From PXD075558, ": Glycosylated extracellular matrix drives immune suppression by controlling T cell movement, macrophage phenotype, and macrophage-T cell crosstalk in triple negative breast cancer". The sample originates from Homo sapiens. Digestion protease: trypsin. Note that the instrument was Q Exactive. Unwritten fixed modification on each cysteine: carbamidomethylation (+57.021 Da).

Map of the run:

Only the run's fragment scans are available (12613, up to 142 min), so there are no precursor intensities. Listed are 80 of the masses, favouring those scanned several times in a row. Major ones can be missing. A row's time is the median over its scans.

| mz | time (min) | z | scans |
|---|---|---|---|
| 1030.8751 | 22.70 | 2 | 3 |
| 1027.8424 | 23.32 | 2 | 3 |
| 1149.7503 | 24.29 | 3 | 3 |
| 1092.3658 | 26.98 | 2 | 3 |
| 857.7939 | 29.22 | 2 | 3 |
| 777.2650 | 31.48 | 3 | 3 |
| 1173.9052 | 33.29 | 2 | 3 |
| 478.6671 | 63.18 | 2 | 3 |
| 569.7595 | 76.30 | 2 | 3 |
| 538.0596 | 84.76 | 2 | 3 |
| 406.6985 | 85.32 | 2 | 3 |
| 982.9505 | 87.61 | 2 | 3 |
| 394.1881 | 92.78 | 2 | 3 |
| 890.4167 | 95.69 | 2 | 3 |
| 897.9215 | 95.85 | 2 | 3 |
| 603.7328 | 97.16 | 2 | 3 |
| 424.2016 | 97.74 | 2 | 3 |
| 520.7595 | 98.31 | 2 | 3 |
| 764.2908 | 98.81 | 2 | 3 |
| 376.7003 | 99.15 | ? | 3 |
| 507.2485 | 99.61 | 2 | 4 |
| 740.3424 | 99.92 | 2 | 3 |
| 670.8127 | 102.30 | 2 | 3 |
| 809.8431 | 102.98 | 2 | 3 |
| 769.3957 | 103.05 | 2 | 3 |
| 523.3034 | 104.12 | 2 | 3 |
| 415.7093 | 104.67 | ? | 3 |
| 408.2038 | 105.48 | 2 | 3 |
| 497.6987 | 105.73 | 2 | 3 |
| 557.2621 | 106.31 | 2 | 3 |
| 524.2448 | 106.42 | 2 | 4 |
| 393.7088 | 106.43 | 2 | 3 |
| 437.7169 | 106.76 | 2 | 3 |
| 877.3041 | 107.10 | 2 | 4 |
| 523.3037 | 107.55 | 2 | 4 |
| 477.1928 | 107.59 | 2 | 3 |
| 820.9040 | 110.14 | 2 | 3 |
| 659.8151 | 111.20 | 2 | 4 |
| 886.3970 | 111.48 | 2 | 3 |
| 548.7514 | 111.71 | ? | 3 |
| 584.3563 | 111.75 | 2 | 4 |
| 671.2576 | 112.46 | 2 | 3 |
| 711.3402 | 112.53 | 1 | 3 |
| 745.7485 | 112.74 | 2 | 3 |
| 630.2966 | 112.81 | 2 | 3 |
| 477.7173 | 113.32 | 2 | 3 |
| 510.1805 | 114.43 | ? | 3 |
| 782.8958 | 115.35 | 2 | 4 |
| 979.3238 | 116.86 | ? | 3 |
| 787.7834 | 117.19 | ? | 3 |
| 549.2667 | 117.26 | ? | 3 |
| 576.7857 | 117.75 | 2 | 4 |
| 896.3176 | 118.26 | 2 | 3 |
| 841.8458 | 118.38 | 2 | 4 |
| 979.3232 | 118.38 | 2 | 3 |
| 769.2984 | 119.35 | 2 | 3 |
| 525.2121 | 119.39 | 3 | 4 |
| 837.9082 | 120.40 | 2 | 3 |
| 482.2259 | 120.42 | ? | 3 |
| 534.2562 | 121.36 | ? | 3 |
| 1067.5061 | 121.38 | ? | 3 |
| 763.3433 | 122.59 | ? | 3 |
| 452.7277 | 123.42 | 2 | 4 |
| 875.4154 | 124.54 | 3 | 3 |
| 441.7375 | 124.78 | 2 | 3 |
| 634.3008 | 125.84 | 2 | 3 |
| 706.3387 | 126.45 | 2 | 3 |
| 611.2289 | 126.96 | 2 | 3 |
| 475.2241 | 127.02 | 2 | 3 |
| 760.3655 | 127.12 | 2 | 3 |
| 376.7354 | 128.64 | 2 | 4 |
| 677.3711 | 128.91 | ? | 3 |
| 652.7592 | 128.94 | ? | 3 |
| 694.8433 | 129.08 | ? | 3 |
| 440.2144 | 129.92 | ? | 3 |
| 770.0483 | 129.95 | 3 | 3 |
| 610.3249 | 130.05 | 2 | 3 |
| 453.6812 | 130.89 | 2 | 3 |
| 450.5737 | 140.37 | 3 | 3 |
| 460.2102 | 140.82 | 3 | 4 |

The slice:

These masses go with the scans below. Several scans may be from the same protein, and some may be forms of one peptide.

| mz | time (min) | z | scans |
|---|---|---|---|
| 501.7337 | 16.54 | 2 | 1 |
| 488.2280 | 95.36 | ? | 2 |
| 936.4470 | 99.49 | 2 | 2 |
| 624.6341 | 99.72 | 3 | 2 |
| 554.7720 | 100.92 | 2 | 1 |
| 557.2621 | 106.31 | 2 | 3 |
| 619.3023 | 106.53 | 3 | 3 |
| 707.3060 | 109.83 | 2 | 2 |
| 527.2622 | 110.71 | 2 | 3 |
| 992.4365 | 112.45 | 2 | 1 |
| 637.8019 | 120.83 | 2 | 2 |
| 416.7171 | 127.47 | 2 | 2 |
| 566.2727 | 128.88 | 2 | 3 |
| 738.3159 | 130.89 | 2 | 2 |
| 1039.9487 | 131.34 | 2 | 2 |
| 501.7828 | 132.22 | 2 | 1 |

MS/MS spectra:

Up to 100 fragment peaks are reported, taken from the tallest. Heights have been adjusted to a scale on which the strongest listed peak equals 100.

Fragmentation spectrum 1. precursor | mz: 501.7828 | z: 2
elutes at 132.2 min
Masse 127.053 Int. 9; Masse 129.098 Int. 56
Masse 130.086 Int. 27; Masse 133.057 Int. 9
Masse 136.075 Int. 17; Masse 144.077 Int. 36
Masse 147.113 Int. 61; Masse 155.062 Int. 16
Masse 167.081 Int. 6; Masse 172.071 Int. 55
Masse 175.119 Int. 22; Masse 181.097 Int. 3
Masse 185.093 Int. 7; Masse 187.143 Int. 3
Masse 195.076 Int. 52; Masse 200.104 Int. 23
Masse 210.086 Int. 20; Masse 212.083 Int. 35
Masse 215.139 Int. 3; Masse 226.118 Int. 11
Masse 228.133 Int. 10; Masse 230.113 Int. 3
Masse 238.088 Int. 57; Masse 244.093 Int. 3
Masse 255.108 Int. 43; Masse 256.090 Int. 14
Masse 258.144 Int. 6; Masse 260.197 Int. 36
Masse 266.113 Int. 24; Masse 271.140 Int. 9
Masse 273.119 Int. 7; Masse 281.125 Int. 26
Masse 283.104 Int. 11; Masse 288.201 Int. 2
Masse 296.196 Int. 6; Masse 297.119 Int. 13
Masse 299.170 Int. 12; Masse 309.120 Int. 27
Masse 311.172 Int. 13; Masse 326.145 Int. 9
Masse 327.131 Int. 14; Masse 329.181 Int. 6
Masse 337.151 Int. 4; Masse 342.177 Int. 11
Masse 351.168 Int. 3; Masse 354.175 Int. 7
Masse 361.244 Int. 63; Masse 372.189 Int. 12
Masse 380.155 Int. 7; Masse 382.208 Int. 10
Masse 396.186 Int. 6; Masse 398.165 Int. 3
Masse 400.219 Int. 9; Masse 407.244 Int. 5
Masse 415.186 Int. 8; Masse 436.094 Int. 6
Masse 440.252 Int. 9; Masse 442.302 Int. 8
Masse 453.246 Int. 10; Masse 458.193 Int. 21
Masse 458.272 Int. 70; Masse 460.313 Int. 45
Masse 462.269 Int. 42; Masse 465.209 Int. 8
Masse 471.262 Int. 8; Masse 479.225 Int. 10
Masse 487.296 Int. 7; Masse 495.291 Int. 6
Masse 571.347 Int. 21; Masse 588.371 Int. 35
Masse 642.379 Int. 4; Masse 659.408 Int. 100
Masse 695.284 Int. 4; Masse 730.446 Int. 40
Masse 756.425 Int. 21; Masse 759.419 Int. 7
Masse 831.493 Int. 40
Leading candidate: [+43.0058]-QTAAQVTLK, 0.90
Protein: Core histone macro-H2A.2 (MACROH2A2, Q9P0M6)
Matched peaks: 659.408 [y6], 361.244 [y3], 147.113 [y1], 172.071 [b1], 460.313 [y4], 255.108 [b2-H2O], 730.446 [y7], 831.493 [y8], 260.197 [y2], 144.077 [a1], 588.371 [y5], 130.086 [y1-NH3], 200.104 [internal AQ], 571.347 [y5-NH3], 256.090 [b2-NH3], 327.131 [b3-NH3], 311.172 [internal QVT-H2O], 372.189 [internal TAAQ], 299.170 [internal AQV], 228.133 [internal QV], 400.219 [internal AQVT], 271.140 [internal AAQ], 326.145 [b3-H2O], 442.302 [y4-H2O], 273.119 [b2], 329.181 [internal QVT], 407.244 [y8-H2O²⁺], 642.379 [y6-NH3], 215.139 [internal TL], 187.143 [internal TL-CO], 398.165 [b4-NH3]

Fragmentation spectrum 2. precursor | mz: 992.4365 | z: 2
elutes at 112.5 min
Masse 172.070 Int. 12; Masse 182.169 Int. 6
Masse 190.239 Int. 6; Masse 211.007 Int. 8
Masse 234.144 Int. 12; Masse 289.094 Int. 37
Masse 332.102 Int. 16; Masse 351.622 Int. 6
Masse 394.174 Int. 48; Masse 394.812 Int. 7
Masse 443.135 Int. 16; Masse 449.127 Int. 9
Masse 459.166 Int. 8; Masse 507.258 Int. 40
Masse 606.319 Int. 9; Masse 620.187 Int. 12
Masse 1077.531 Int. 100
Leading candidate: [+43.0058]-QCQCTSVGAQNTVICSK, 0.85
Protein: Epithelial cell adhesion molecule (EPCAM, P16422)
Matched peaks: 1077.531 [y10], 394.174 [y3], 507.258 [y4], 289.094 [internal CQ], 332.102 [b2], 443.135 [b3-NH3], 620.187 [b4], 234.144 [y2], 172.070 [b1], 449.127 [internal CQC], 606.319 [y5]

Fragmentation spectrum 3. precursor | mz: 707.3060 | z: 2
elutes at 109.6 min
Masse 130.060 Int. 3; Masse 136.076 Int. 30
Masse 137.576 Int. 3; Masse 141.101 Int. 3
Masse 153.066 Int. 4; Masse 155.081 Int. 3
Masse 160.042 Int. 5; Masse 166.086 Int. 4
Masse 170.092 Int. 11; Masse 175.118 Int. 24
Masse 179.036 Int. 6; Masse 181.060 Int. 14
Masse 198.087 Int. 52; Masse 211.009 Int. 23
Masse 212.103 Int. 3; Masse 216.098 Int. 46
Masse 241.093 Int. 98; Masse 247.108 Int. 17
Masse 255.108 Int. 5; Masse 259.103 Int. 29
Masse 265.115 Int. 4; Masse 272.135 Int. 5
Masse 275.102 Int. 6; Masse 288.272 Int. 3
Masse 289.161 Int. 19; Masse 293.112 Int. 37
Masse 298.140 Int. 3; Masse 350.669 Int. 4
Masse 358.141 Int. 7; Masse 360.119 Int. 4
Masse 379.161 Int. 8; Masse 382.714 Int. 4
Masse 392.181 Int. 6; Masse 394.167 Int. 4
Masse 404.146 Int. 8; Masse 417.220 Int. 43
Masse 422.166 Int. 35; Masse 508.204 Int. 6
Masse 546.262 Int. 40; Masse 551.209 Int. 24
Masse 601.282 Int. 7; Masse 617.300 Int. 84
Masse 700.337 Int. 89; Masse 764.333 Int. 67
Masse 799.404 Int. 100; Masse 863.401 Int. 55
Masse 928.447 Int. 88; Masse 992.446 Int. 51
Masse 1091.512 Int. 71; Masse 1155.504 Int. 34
Leading candidate: [+43.0058]-SQYEVM[+15.9949]AEQNR, 0.90
Protein: Keratin, type I cytoskeletal 19 (KRT19, P08727) (or a close relative)
Matched peaks: 799.404 [y7-CH4SO], 241.093 [b2-H2O], 700.337 [y6-CH4SO], 928.447 [y8-CH4SO], 617.300 [y5], 1091.512 [y9-CH4SO], 764.333 [y6], 863.401 [y7], 992.446 [y8], 417.220 [y3], 546.262 [y4], 293.112 [internal YE], 422.166 [b3], 1155.504 [y9], 136.076 [imm. Y], 259.103 [b2], 551.209 [b4], 175.118 [y1], 289.161 [y2], 247.108 [internal VM[+15.9949]], 275.102 [internal YE-H2O], 392.181 [internal YEV], 272.135 [y2-NH3], 394.167 [a3], 265.115 [internal YE-CO]

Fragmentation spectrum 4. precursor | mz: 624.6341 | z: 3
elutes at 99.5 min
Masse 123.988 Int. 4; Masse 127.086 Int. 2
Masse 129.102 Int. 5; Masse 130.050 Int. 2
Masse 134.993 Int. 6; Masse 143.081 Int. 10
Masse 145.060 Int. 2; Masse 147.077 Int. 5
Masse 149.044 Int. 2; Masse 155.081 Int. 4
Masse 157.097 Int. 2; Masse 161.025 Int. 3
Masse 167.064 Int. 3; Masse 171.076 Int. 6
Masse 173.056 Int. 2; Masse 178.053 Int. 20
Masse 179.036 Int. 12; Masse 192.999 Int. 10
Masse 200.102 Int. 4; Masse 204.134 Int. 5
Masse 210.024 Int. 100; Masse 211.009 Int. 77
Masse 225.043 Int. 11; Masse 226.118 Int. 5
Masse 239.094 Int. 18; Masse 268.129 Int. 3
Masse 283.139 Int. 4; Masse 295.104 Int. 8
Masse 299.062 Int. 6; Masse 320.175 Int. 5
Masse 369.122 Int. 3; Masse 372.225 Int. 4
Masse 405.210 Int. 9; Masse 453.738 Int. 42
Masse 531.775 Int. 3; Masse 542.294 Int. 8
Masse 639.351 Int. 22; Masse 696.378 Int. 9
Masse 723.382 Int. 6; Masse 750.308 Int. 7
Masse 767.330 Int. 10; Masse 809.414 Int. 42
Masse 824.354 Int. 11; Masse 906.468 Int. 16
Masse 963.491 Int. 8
Leading candidate: VGPP[+15.9949]GSNGNP[+15.9949]GPP[+15.9949]GPPGPSGK, 0.35
Protein: Collagen alpha-1(II) chain (COL2A1, P02458), if the peptide is right
Matched peaks: 809.414 [y9], 453.738 [y10²⁺], 639.351 [y7], 906.468 [y10], 405.210 [y9²⁺], 542.294 [y6], 963.491 [y11], 320.175 [y7²⁺], 129.102 [a2], 204.134 [y2], 268.129 [internal GPP[+15.9949]], 157.097 [b2]

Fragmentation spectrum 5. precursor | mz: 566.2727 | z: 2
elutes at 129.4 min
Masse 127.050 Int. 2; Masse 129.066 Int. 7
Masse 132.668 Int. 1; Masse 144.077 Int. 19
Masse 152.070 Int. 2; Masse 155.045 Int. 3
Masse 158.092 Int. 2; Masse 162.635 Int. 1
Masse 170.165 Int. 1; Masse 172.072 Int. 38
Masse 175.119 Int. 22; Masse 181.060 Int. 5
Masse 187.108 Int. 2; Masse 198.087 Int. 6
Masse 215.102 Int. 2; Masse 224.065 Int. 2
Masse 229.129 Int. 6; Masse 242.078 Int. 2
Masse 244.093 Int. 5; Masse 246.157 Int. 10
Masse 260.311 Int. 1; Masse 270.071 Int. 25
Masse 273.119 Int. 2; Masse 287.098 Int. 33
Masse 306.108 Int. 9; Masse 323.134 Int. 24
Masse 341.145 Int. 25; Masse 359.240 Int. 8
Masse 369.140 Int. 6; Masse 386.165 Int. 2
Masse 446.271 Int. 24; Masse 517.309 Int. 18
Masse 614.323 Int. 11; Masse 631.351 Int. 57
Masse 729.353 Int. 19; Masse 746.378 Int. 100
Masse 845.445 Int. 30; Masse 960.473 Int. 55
Leading candidate: [+43.0058]-QDVDNASLAR, 0.65
Protein: Vimentin (VIM, P08670), if the peptide is right
Matched peaks: 746.378 [y7], 631.351 [y6], 960.473 [y9], 172.072 [b1], 287.098 [b2], 845.445 [y8], 270.071 [b2-NH3], 446.271 [y4], 175.119 [y1], 144.077 [a1], 729.353 [y7-NH3], 517.309 [y5], 614.323 [y6-NH3], 246.157 [y2], 359.240 [y3], 369.140 [b3-NH3], 229.129 [y2-NH3], 158.092 [y1-NH3], 386.165 [b3], 215.102 [internal DV], 187.108 [internal DV-CO], 273.119 [internal NAS]

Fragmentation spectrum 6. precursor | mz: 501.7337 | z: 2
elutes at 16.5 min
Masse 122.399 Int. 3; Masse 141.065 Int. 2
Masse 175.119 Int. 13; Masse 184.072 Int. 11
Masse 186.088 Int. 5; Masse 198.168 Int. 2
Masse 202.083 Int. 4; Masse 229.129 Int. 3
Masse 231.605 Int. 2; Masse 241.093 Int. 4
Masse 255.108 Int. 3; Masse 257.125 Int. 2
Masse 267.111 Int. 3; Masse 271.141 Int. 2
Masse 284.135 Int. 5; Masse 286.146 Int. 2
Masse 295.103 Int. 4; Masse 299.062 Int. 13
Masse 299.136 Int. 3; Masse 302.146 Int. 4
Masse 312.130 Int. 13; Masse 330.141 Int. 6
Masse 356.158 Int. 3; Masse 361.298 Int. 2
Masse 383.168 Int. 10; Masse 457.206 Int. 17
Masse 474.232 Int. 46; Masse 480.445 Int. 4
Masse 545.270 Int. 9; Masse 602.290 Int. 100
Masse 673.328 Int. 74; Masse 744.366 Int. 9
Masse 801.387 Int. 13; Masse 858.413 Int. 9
Leading candidate: GSGGAAGAP[+15.9949]GER, 0.70
Protein: Collagen alpha-3(VI) chain (COL6A3, P12111), if the peptide is right
Matched peaks: 602.290 [y6], 673.328 [y7], 474.232 [y4], 457.206 [y4-NH3], 312.130 [b5-H2O], 801.387 [y9], 175.119 [y1], 184.072 [b3-H2O], 383.168 [b6-H2O], 858.413 [y10], 744.366 [y8], 545.270 [y5], 330.141 [b5], 186.088 [internal GGA], 202.083 [b3], 302.146 [a5], 241.093 [b4-H2O], 299.136 [internal GAP[+15.9949]G], 271.141 [internal AAGA], 257.125 [internal GGAA]

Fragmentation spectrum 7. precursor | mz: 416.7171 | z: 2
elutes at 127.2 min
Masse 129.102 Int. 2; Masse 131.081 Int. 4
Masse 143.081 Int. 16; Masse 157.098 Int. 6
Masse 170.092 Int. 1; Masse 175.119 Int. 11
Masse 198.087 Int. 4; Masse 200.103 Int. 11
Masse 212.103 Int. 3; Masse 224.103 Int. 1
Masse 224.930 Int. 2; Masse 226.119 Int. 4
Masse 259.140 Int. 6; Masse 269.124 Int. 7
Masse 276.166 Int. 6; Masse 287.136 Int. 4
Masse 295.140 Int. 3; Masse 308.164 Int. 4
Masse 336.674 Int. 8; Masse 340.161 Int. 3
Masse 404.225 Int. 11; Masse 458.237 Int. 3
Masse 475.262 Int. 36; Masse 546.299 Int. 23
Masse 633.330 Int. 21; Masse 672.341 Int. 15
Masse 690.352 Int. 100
Leading candidate: [+43.0058]-VGSAAQTR, 0.85
Protein: ATP synthase F(1) complex subunit alpha, mitochondrial (ATP5F1A, P25705)
Matched peaks: 690.352 [y7], 475.262 [y4], 546.299 [y5], 633.330 [y6], 143.081 [b1], 672.341 [y7-H2O], 200.103 [b2], 175.119 [y1], 404.225 [y3], 336.674 [y7-H2O²⁺], 269.124 [b3-H2O], 259.140 [a3], 276.166 [y2], 287.136 [b3], 308.164 [y6-H2O²⁺], 340.161 [b4-H2O], 458.237 [y4-NH3]

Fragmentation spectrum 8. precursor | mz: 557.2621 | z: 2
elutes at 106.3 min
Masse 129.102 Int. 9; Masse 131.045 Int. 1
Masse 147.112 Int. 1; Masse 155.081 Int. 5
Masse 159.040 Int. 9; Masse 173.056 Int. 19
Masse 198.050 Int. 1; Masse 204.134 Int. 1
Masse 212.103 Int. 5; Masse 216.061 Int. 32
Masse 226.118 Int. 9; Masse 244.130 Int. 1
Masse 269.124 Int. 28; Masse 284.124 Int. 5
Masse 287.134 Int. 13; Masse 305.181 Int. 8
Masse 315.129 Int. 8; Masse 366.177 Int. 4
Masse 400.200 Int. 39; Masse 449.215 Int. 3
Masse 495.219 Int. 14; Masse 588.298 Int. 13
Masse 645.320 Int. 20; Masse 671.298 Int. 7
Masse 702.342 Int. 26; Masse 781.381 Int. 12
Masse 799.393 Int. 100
Leading candidate: [+43.0058]-DGVPGGPGETGK, 0.85
Protein: Collagen alpha-3(VI) chain (COL6A3, P12111)
Matched peaks: 799.393 [y9], 400.200 [y9²⁺], 216.061 [b2], 269.124 [internal GGPG], 702.342 [y8], 645.320 [y7], 495.219 [internal PGGPGE], 588.298 [y6], 287.134 [a3], 781.381 [y9-H2O], 159.040 [b1], 129.102 [y1-H2O], 315.129 [b3], 305.181 [y3], 155.081 [internal PG], 284.124 [internal PGE], 212.103 [internal PGG], 366.177 [internal PGGPG], 204.134 [y2], 131.045 [a1], 147.112 [y1], 198.050 [b2-H2O]

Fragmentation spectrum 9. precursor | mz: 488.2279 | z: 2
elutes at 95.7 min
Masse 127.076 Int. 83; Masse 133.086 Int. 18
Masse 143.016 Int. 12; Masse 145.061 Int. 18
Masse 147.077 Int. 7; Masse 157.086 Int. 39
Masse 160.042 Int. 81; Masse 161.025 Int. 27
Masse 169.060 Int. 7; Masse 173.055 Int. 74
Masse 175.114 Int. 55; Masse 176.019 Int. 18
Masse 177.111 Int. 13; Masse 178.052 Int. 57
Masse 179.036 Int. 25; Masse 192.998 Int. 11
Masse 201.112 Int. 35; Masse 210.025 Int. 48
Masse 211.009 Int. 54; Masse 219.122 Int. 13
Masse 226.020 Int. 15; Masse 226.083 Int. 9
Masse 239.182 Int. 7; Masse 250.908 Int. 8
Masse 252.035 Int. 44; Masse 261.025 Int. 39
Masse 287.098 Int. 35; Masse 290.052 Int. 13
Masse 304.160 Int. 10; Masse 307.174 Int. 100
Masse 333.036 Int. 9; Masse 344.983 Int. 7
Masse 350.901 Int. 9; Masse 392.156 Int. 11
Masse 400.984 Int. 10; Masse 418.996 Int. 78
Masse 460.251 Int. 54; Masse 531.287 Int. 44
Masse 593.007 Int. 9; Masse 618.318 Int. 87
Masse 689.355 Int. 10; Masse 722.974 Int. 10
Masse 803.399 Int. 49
Leading candidate: GDQGEKGER, 0.85
Protein: Collagen alpha-1(VII) chain (COL7A1, Q02388)
Matched peaks: 618.318 [y5], 173.055 [b2], 803.399 [y7], 145.061 [a2], 304.160 [y2]

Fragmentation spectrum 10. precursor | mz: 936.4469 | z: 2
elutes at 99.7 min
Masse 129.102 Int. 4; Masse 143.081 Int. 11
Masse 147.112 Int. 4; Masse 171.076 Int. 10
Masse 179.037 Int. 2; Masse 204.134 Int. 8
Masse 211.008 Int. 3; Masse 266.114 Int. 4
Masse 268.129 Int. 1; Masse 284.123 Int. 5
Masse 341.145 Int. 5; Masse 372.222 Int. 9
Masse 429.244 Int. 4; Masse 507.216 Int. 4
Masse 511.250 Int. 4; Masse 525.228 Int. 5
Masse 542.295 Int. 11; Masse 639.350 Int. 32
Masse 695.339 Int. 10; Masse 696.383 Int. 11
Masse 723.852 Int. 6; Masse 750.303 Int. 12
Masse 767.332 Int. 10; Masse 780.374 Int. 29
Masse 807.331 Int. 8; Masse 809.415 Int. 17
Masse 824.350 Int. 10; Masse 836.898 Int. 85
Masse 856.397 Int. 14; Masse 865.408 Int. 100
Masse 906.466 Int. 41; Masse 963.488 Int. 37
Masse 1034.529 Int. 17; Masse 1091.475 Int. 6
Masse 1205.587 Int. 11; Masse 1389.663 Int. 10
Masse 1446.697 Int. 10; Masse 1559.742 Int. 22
Leading candidate: VGPP[+15.9949]GSNGNP[+15.9949]GPP[+15.9949]GPPGPSGK, 0.35
Protein: Collagen alpha-1(II) chain (COL2A1, P02458), if the peptide is right
Matched peaks: 906.466 [y10], 963.488 [y11], 639.350 [y7], 809.415 [y9], 542.295 [y6], 204.134 [y2], 129.102 [a2], 147.112 [y1], 511.250 [b6], 268.129 [internal GPP[+15.9949]]

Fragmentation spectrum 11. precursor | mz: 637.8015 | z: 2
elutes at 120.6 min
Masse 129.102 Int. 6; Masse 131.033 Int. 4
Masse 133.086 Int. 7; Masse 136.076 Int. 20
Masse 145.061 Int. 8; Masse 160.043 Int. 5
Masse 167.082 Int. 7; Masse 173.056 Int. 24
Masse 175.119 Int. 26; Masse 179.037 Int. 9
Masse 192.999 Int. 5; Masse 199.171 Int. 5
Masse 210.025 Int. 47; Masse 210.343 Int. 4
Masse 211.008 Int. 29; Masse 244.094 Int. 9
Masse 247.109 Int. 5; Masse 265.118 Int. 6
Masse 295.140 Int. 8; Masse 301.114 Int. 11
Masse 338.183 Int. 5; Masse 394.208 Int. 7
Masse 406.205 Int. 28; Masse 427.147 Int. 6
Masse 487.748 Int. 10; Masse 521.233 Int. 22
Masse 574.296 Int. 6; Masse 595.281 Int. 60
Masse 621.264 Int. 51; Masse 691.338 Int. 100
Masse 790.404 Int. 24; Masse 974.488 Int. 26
Leading candidate: [+43.0058]-EAGPSVAVDSSGR, 0.90
Protein: Plakophilin-2 (PKP2, Q99959)
Matched peaks: 691.338 [y7], 406.205 [y4], 974.488 [y10], 175.119 [y1], 790.404 [y8], 173.056 [b1], 521.233 [y5], 301.114 [b3], 487.748 [y10²⁺], 244.094 [b2], 145.061 [a1]

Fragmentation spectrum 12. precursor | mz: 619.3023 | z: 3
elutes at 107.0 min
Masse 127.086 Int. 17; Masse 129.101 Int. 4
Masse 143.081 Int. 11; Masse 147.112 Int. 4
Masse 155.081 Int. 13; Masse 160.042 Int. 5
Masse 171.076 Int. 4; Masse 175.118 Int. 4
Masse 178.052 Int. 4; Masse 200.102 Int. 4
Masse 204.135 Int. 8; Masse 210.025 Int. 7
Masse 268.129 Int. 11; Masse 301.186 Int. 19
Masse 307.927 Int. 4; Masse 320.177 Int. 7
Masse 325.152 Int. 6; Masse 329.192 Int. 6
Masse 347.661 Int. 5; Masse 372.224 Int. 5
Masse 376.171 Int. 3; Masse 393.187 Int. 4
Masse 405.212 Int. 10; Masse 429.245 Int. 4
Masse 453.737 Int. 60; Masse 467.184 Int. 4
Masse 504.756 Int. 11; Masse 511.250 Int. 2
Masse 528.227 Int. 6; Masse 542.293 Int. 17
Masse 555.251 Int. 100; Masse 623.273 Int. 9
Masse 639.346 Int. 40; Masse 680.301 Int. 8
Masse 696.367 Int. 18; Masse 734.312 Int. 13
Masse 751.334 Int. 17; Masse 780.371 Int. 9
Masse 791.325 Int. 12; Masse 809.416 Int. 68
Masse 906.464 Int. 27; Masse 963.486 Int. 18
Leading candidate: VGPP[+15.9949]GSNGNPGPP[+15.9949]GPPGPSGK, 0.25 / VGPPGSNGNP[+15.9949]GPP[+15.9949]GPPGPSGK, 0.15
The site of the modification is ambiguous.
Protein: Collagen alpha-1(II) chain (COL2A1, P02458), if the peptide is right
Matched peaks, taking the likeliest candidate: 809.416 [y9], 453.737 [y10²⁺], 639.346 [y7], 906.464 [y10], 696.367 [y8], 963.486 [y11], 127.086 [internal GP-CO], 542.293 [y6], 155.081 [internal GP], 143.081 [internal P[+15.9949]G-CO], 268.129 [internal GPP[+15.9949]], 405.212 [y9²⁺], 204.135 [y2], 320.177 [y7²⁺], 325.152 [internal GPP[+15.9949]G], 129.101 [a2], 171.076 [internal P[+15.9949]G], 147.112 [y1], 511.250 [b6]

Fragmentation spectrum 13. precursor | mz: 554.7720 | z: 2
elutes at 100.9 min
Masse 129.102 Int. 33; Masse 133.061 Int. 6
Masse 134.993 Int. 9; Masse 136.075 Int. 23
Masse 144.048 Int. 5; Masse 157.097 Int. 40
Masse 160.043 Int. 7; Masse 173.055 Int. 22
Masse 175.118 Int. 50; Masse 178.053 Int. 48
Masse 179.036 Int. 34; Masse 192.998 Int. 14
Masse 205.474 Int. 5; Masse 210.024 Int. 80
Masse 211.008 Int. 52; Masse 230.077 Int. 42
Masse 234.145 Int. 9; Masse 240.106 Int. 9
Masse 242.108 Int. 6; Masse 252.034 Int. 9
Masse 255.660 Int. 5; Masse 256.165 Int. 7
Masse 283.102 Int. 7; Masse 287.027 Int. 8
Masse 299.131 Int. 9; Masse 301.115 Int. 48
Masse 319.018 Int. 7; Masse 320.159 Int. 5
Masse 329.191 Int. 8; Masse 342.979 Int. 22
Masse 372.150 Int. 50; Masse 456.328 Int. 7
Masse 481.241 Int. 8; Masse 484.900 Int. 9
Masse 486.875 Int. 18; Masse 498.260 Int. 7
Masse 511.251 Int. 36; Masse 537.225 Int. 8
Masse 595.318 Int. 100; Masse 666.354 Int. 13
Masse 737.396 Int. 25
Leading candidate: [+43.0058]-EGAAAAPPPER, 0.90
Protein: Endoplasmic reticulum metallopeptidase 1 (ERMP1, Q7Z2K6)
Matched peaks: 595.318 [y5], 175.118 [y1], 372.150 [b4], 301.115 [b3], 230.077 [b2], 737.396 [y7], 173.055 [b1], 666.354 [y6], 481.241 [y4-NH3], 283.102 [b3-H2O], 498.260 [y4]

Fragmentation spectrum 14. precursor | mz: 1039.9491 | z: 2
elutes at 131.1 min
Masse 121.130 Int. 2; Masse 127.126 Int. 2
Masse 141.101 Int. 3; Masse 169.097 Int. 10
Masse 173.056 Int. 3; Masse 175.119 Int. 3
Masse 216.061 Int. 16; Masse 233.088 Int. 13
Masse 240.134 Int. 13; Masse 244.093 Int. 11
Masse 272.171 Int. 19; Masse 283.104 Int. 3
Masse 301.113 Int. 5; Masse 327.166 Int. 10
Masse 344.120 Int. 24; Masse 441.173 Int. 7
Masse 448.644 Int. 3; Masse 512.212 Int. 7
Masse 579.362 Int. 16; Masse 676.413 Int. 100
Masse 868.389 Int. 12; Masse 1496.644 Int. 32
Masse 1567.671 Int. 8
Leading candidate: [+43.0058]-GDQPAASGDSDDDEPPPLPR, 0.35
Protein: Membrane-associated progesterone receptor component 1 (PGRMC1, O00264), if the peptide is right
Matched peaks: 676.413 [y6], 1496.644 [y14], 344.120 [b3], 272.171 [y2], 216.061 [b2], 579.362 [y5], 240.134 [internal PAA], 868.389 [y17²⁺], 244.093 [internal DQ], 327.166 [internal PAAS], 169.097 [internal PA], 1567.671 [y15], 441.173 [b4], 512.212 [b5], 173.056 [internal GD], 175.119 [y1], 141.101 [internal PA-CO]

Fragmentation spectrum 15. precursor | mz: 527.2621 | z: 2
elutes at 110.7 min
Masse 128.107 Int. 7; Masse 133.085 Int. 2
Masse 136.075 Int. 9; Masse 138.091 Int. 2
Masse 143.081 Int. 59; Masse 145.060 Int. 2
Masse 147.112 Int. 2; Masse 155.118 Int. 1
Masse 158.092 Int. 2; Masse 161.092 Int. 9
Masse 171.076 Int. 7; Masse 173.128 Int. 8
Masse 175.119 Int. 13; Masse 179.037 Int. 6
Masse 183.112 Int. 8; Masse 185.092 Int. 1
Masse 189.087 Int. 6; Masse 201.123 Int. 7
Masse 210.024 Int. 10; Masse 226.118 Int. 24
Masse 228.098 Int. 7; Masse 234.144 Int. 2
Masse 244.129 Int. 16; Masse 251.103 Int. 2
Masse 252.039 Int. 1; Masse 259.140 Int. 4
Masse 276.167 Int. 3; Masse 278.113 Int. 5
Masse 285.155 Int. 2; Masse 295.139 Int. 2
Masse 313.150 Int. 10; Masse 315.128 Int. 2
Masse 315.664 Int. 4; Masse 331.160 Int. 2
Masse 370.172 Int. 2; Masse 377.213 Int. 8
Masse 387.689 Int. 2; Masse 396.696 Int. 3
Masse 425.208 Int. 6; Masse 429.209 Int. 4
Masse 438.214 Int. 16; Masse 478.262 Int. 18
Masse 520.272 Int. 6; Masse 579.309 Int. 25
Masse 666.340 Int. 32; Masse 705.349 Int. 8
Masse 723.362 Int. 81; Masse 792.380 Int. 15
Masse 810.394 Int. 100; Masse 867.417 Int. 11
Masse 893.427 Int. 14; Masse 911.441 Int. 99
Leading candidate: [+43.0058]-VTSGSTTTTR, 0.85
Protein: Fibrinogen alpha chain (FGA, P02671)
Matched peaks: 810.394 [y8], 911.441 [y9], 723.362 [y7], 143.081 [b1], 666.340 [y6], 579.309 [y5], 226.118 [b2-H2O], 478.262 [y4], 244.129 [b2], 792.380 [y8-H2O], 893.427 [y9-H2O], 175.119 [y1], 313.150 [b3-H2O], 161.092 [internal TS-CO], 377.213 [y3], 705.349 [y7-H2O], 171.076 [internal TS-H2O], 189.087 [internal TS], 259.140 [y2-NH3], 396.696 [y8-H2O²⁺], 276.167 [y2], 370.172 [b4-H2O], 331.160 [b3], 145.060 [internal SG], 158.092 [y1-NH3]

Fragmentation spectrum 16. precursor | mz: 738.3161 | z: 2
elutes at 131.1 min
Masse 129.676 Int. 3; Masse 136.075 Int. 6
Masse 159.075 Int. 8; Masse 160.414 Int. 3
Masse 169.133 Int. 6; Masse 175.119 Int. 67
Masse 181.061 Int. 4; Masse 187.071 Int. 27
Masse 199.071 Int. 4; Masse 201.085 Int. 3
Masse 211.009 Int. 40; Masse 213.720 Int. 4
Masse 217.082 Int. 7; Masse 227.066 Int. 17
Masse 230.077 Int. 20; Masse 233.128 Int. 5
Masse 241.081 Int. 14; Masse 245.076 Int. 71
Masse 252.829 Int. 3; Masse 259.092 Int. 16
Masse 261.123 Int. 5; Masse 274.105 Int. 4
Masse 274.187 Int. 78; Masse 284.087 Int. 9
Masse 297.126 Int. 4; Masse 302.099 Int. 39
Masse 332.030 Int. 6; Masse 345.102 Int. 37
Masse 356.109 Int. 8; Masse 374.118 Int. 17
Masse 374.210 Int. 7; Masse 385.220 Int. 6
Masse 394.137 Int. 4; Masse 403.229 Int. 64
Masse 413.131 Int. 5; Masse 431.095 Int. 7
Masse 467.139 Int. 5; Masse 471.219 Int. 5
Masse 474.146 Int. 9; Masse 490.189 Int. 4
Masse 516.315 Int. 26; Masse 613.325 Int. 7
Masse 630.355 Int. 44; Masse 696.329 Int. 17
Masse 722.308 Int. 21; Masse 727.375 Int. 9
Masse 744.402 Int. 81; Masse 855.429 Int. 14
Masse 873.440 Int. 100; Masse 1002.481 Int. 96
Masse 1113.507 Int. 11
Leading candidate: [+43.0058]-GEDEEENNLEVR, 0.90
Protein: Dolichyl-diphosphooligosaccharide--protein glycosyltransferase subunit 1 (RPN1, P04843)
Matched peaks: 873.440 [y7], 1002.481 [y8], 744.402 [y6], 274.187 [y2], 245.076 [internal ED], 175.119 [y1], 403.229 [y3], 630.355 [y5], 345.102 [b3], 516.315 [y4], 230.077 [b2], 374.118 [internal EDE], 227.066 [internal ED-H2O], 259.092 [internal EE], 241.081 [internal EE-H2O], 855.429 [y7-H2O], 1113.507 [y9-H2O], 727.375 [y6-NH3], 474.146 [b4], 356.109 [internal EDE-H2O], 217.082 [internal ED-CO], 613.325 [y5-NH3], 385.220 [y3-H2O], 471.219 [internal ENNL]

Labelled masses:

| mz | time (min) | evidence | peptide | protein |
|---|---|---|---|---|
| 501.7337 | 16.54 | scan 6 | GSGGAAGAP[+15.9949]GER (uncertain) | COL6A3, if the peptide is right |
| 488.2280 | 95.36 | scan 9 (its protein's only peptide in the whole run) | GDQGEKGER | COL7A1 (rests on one peptide) |
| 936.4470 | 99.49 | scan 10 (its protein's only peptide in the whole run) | VGPP[+15.9949]GSNGNP[+15.9949]GPP[+15.9949]GPPGPSGK (only a guess) | COL2A1, if the peptide is right (rests on one peptide) |
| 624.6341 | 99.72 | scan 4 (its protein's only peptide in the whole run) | VGPP[+15.9949]GSNGNP[+15.9949]GPP[+15.9949]GPPGPSGK (only a guess) | COL2A1, if the peptide is right (rests on one peptide) |
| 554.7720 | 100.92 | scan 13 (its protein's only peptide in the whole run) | [+43.0058]-EGAAAAPPPER | ERMP1 (rests on one peptide) |
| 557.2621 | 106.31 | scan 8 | [+43.0058]-DGVPGGPGETGK | COL6A3 |
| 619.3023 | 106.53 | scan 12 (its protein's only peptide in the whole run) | VGPP[+15.9949]GSNGNPGPP[+15.9949]GPPGPSGK (only a guess) | COL2A1, if the peptide is right (rests on one peptide) |
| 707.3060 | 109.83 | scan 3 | [+43.0058]-SQYEVM[+15.9949]AEQNR | KRT19 (or a close relative) |
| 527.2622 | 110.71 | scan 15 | [+43.0058]-VTSGSTTTTR | FGA |
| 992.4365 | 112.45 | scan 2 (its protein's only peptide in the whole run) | [+43.0058]-QCQCTSVGAQNTVICSK | EPCAM (rests on one peptide) |
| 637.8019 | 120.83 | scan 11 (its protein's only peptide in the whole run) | [+43.0058]-EAGPSVAVDSSGR | PKP2 (rests on one peptide) |
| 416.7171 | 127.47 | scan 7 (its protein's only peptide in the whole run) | [+43.0058]-VGSAAQTR | ATP5F1A (rests on one peptide) |
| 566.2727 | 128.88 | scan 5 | [+43.0058]-QDVDNASLAR (uncertain) | VIM, if the peptide is right |
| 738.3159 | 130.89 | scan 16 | [+43.0058]-GEDEEENNLEVR | RPN1 |
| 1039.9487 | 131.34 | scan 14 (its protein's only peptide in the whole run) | [+43.0058]-GDQPAASGDSDDDEPPPLPR (only a guess) | PGRMC1, if the peptide is right (rests on one peptide) |
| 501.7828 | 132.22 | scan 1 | [+43.0058]-QTAAQVTLK | MACROH2A2 |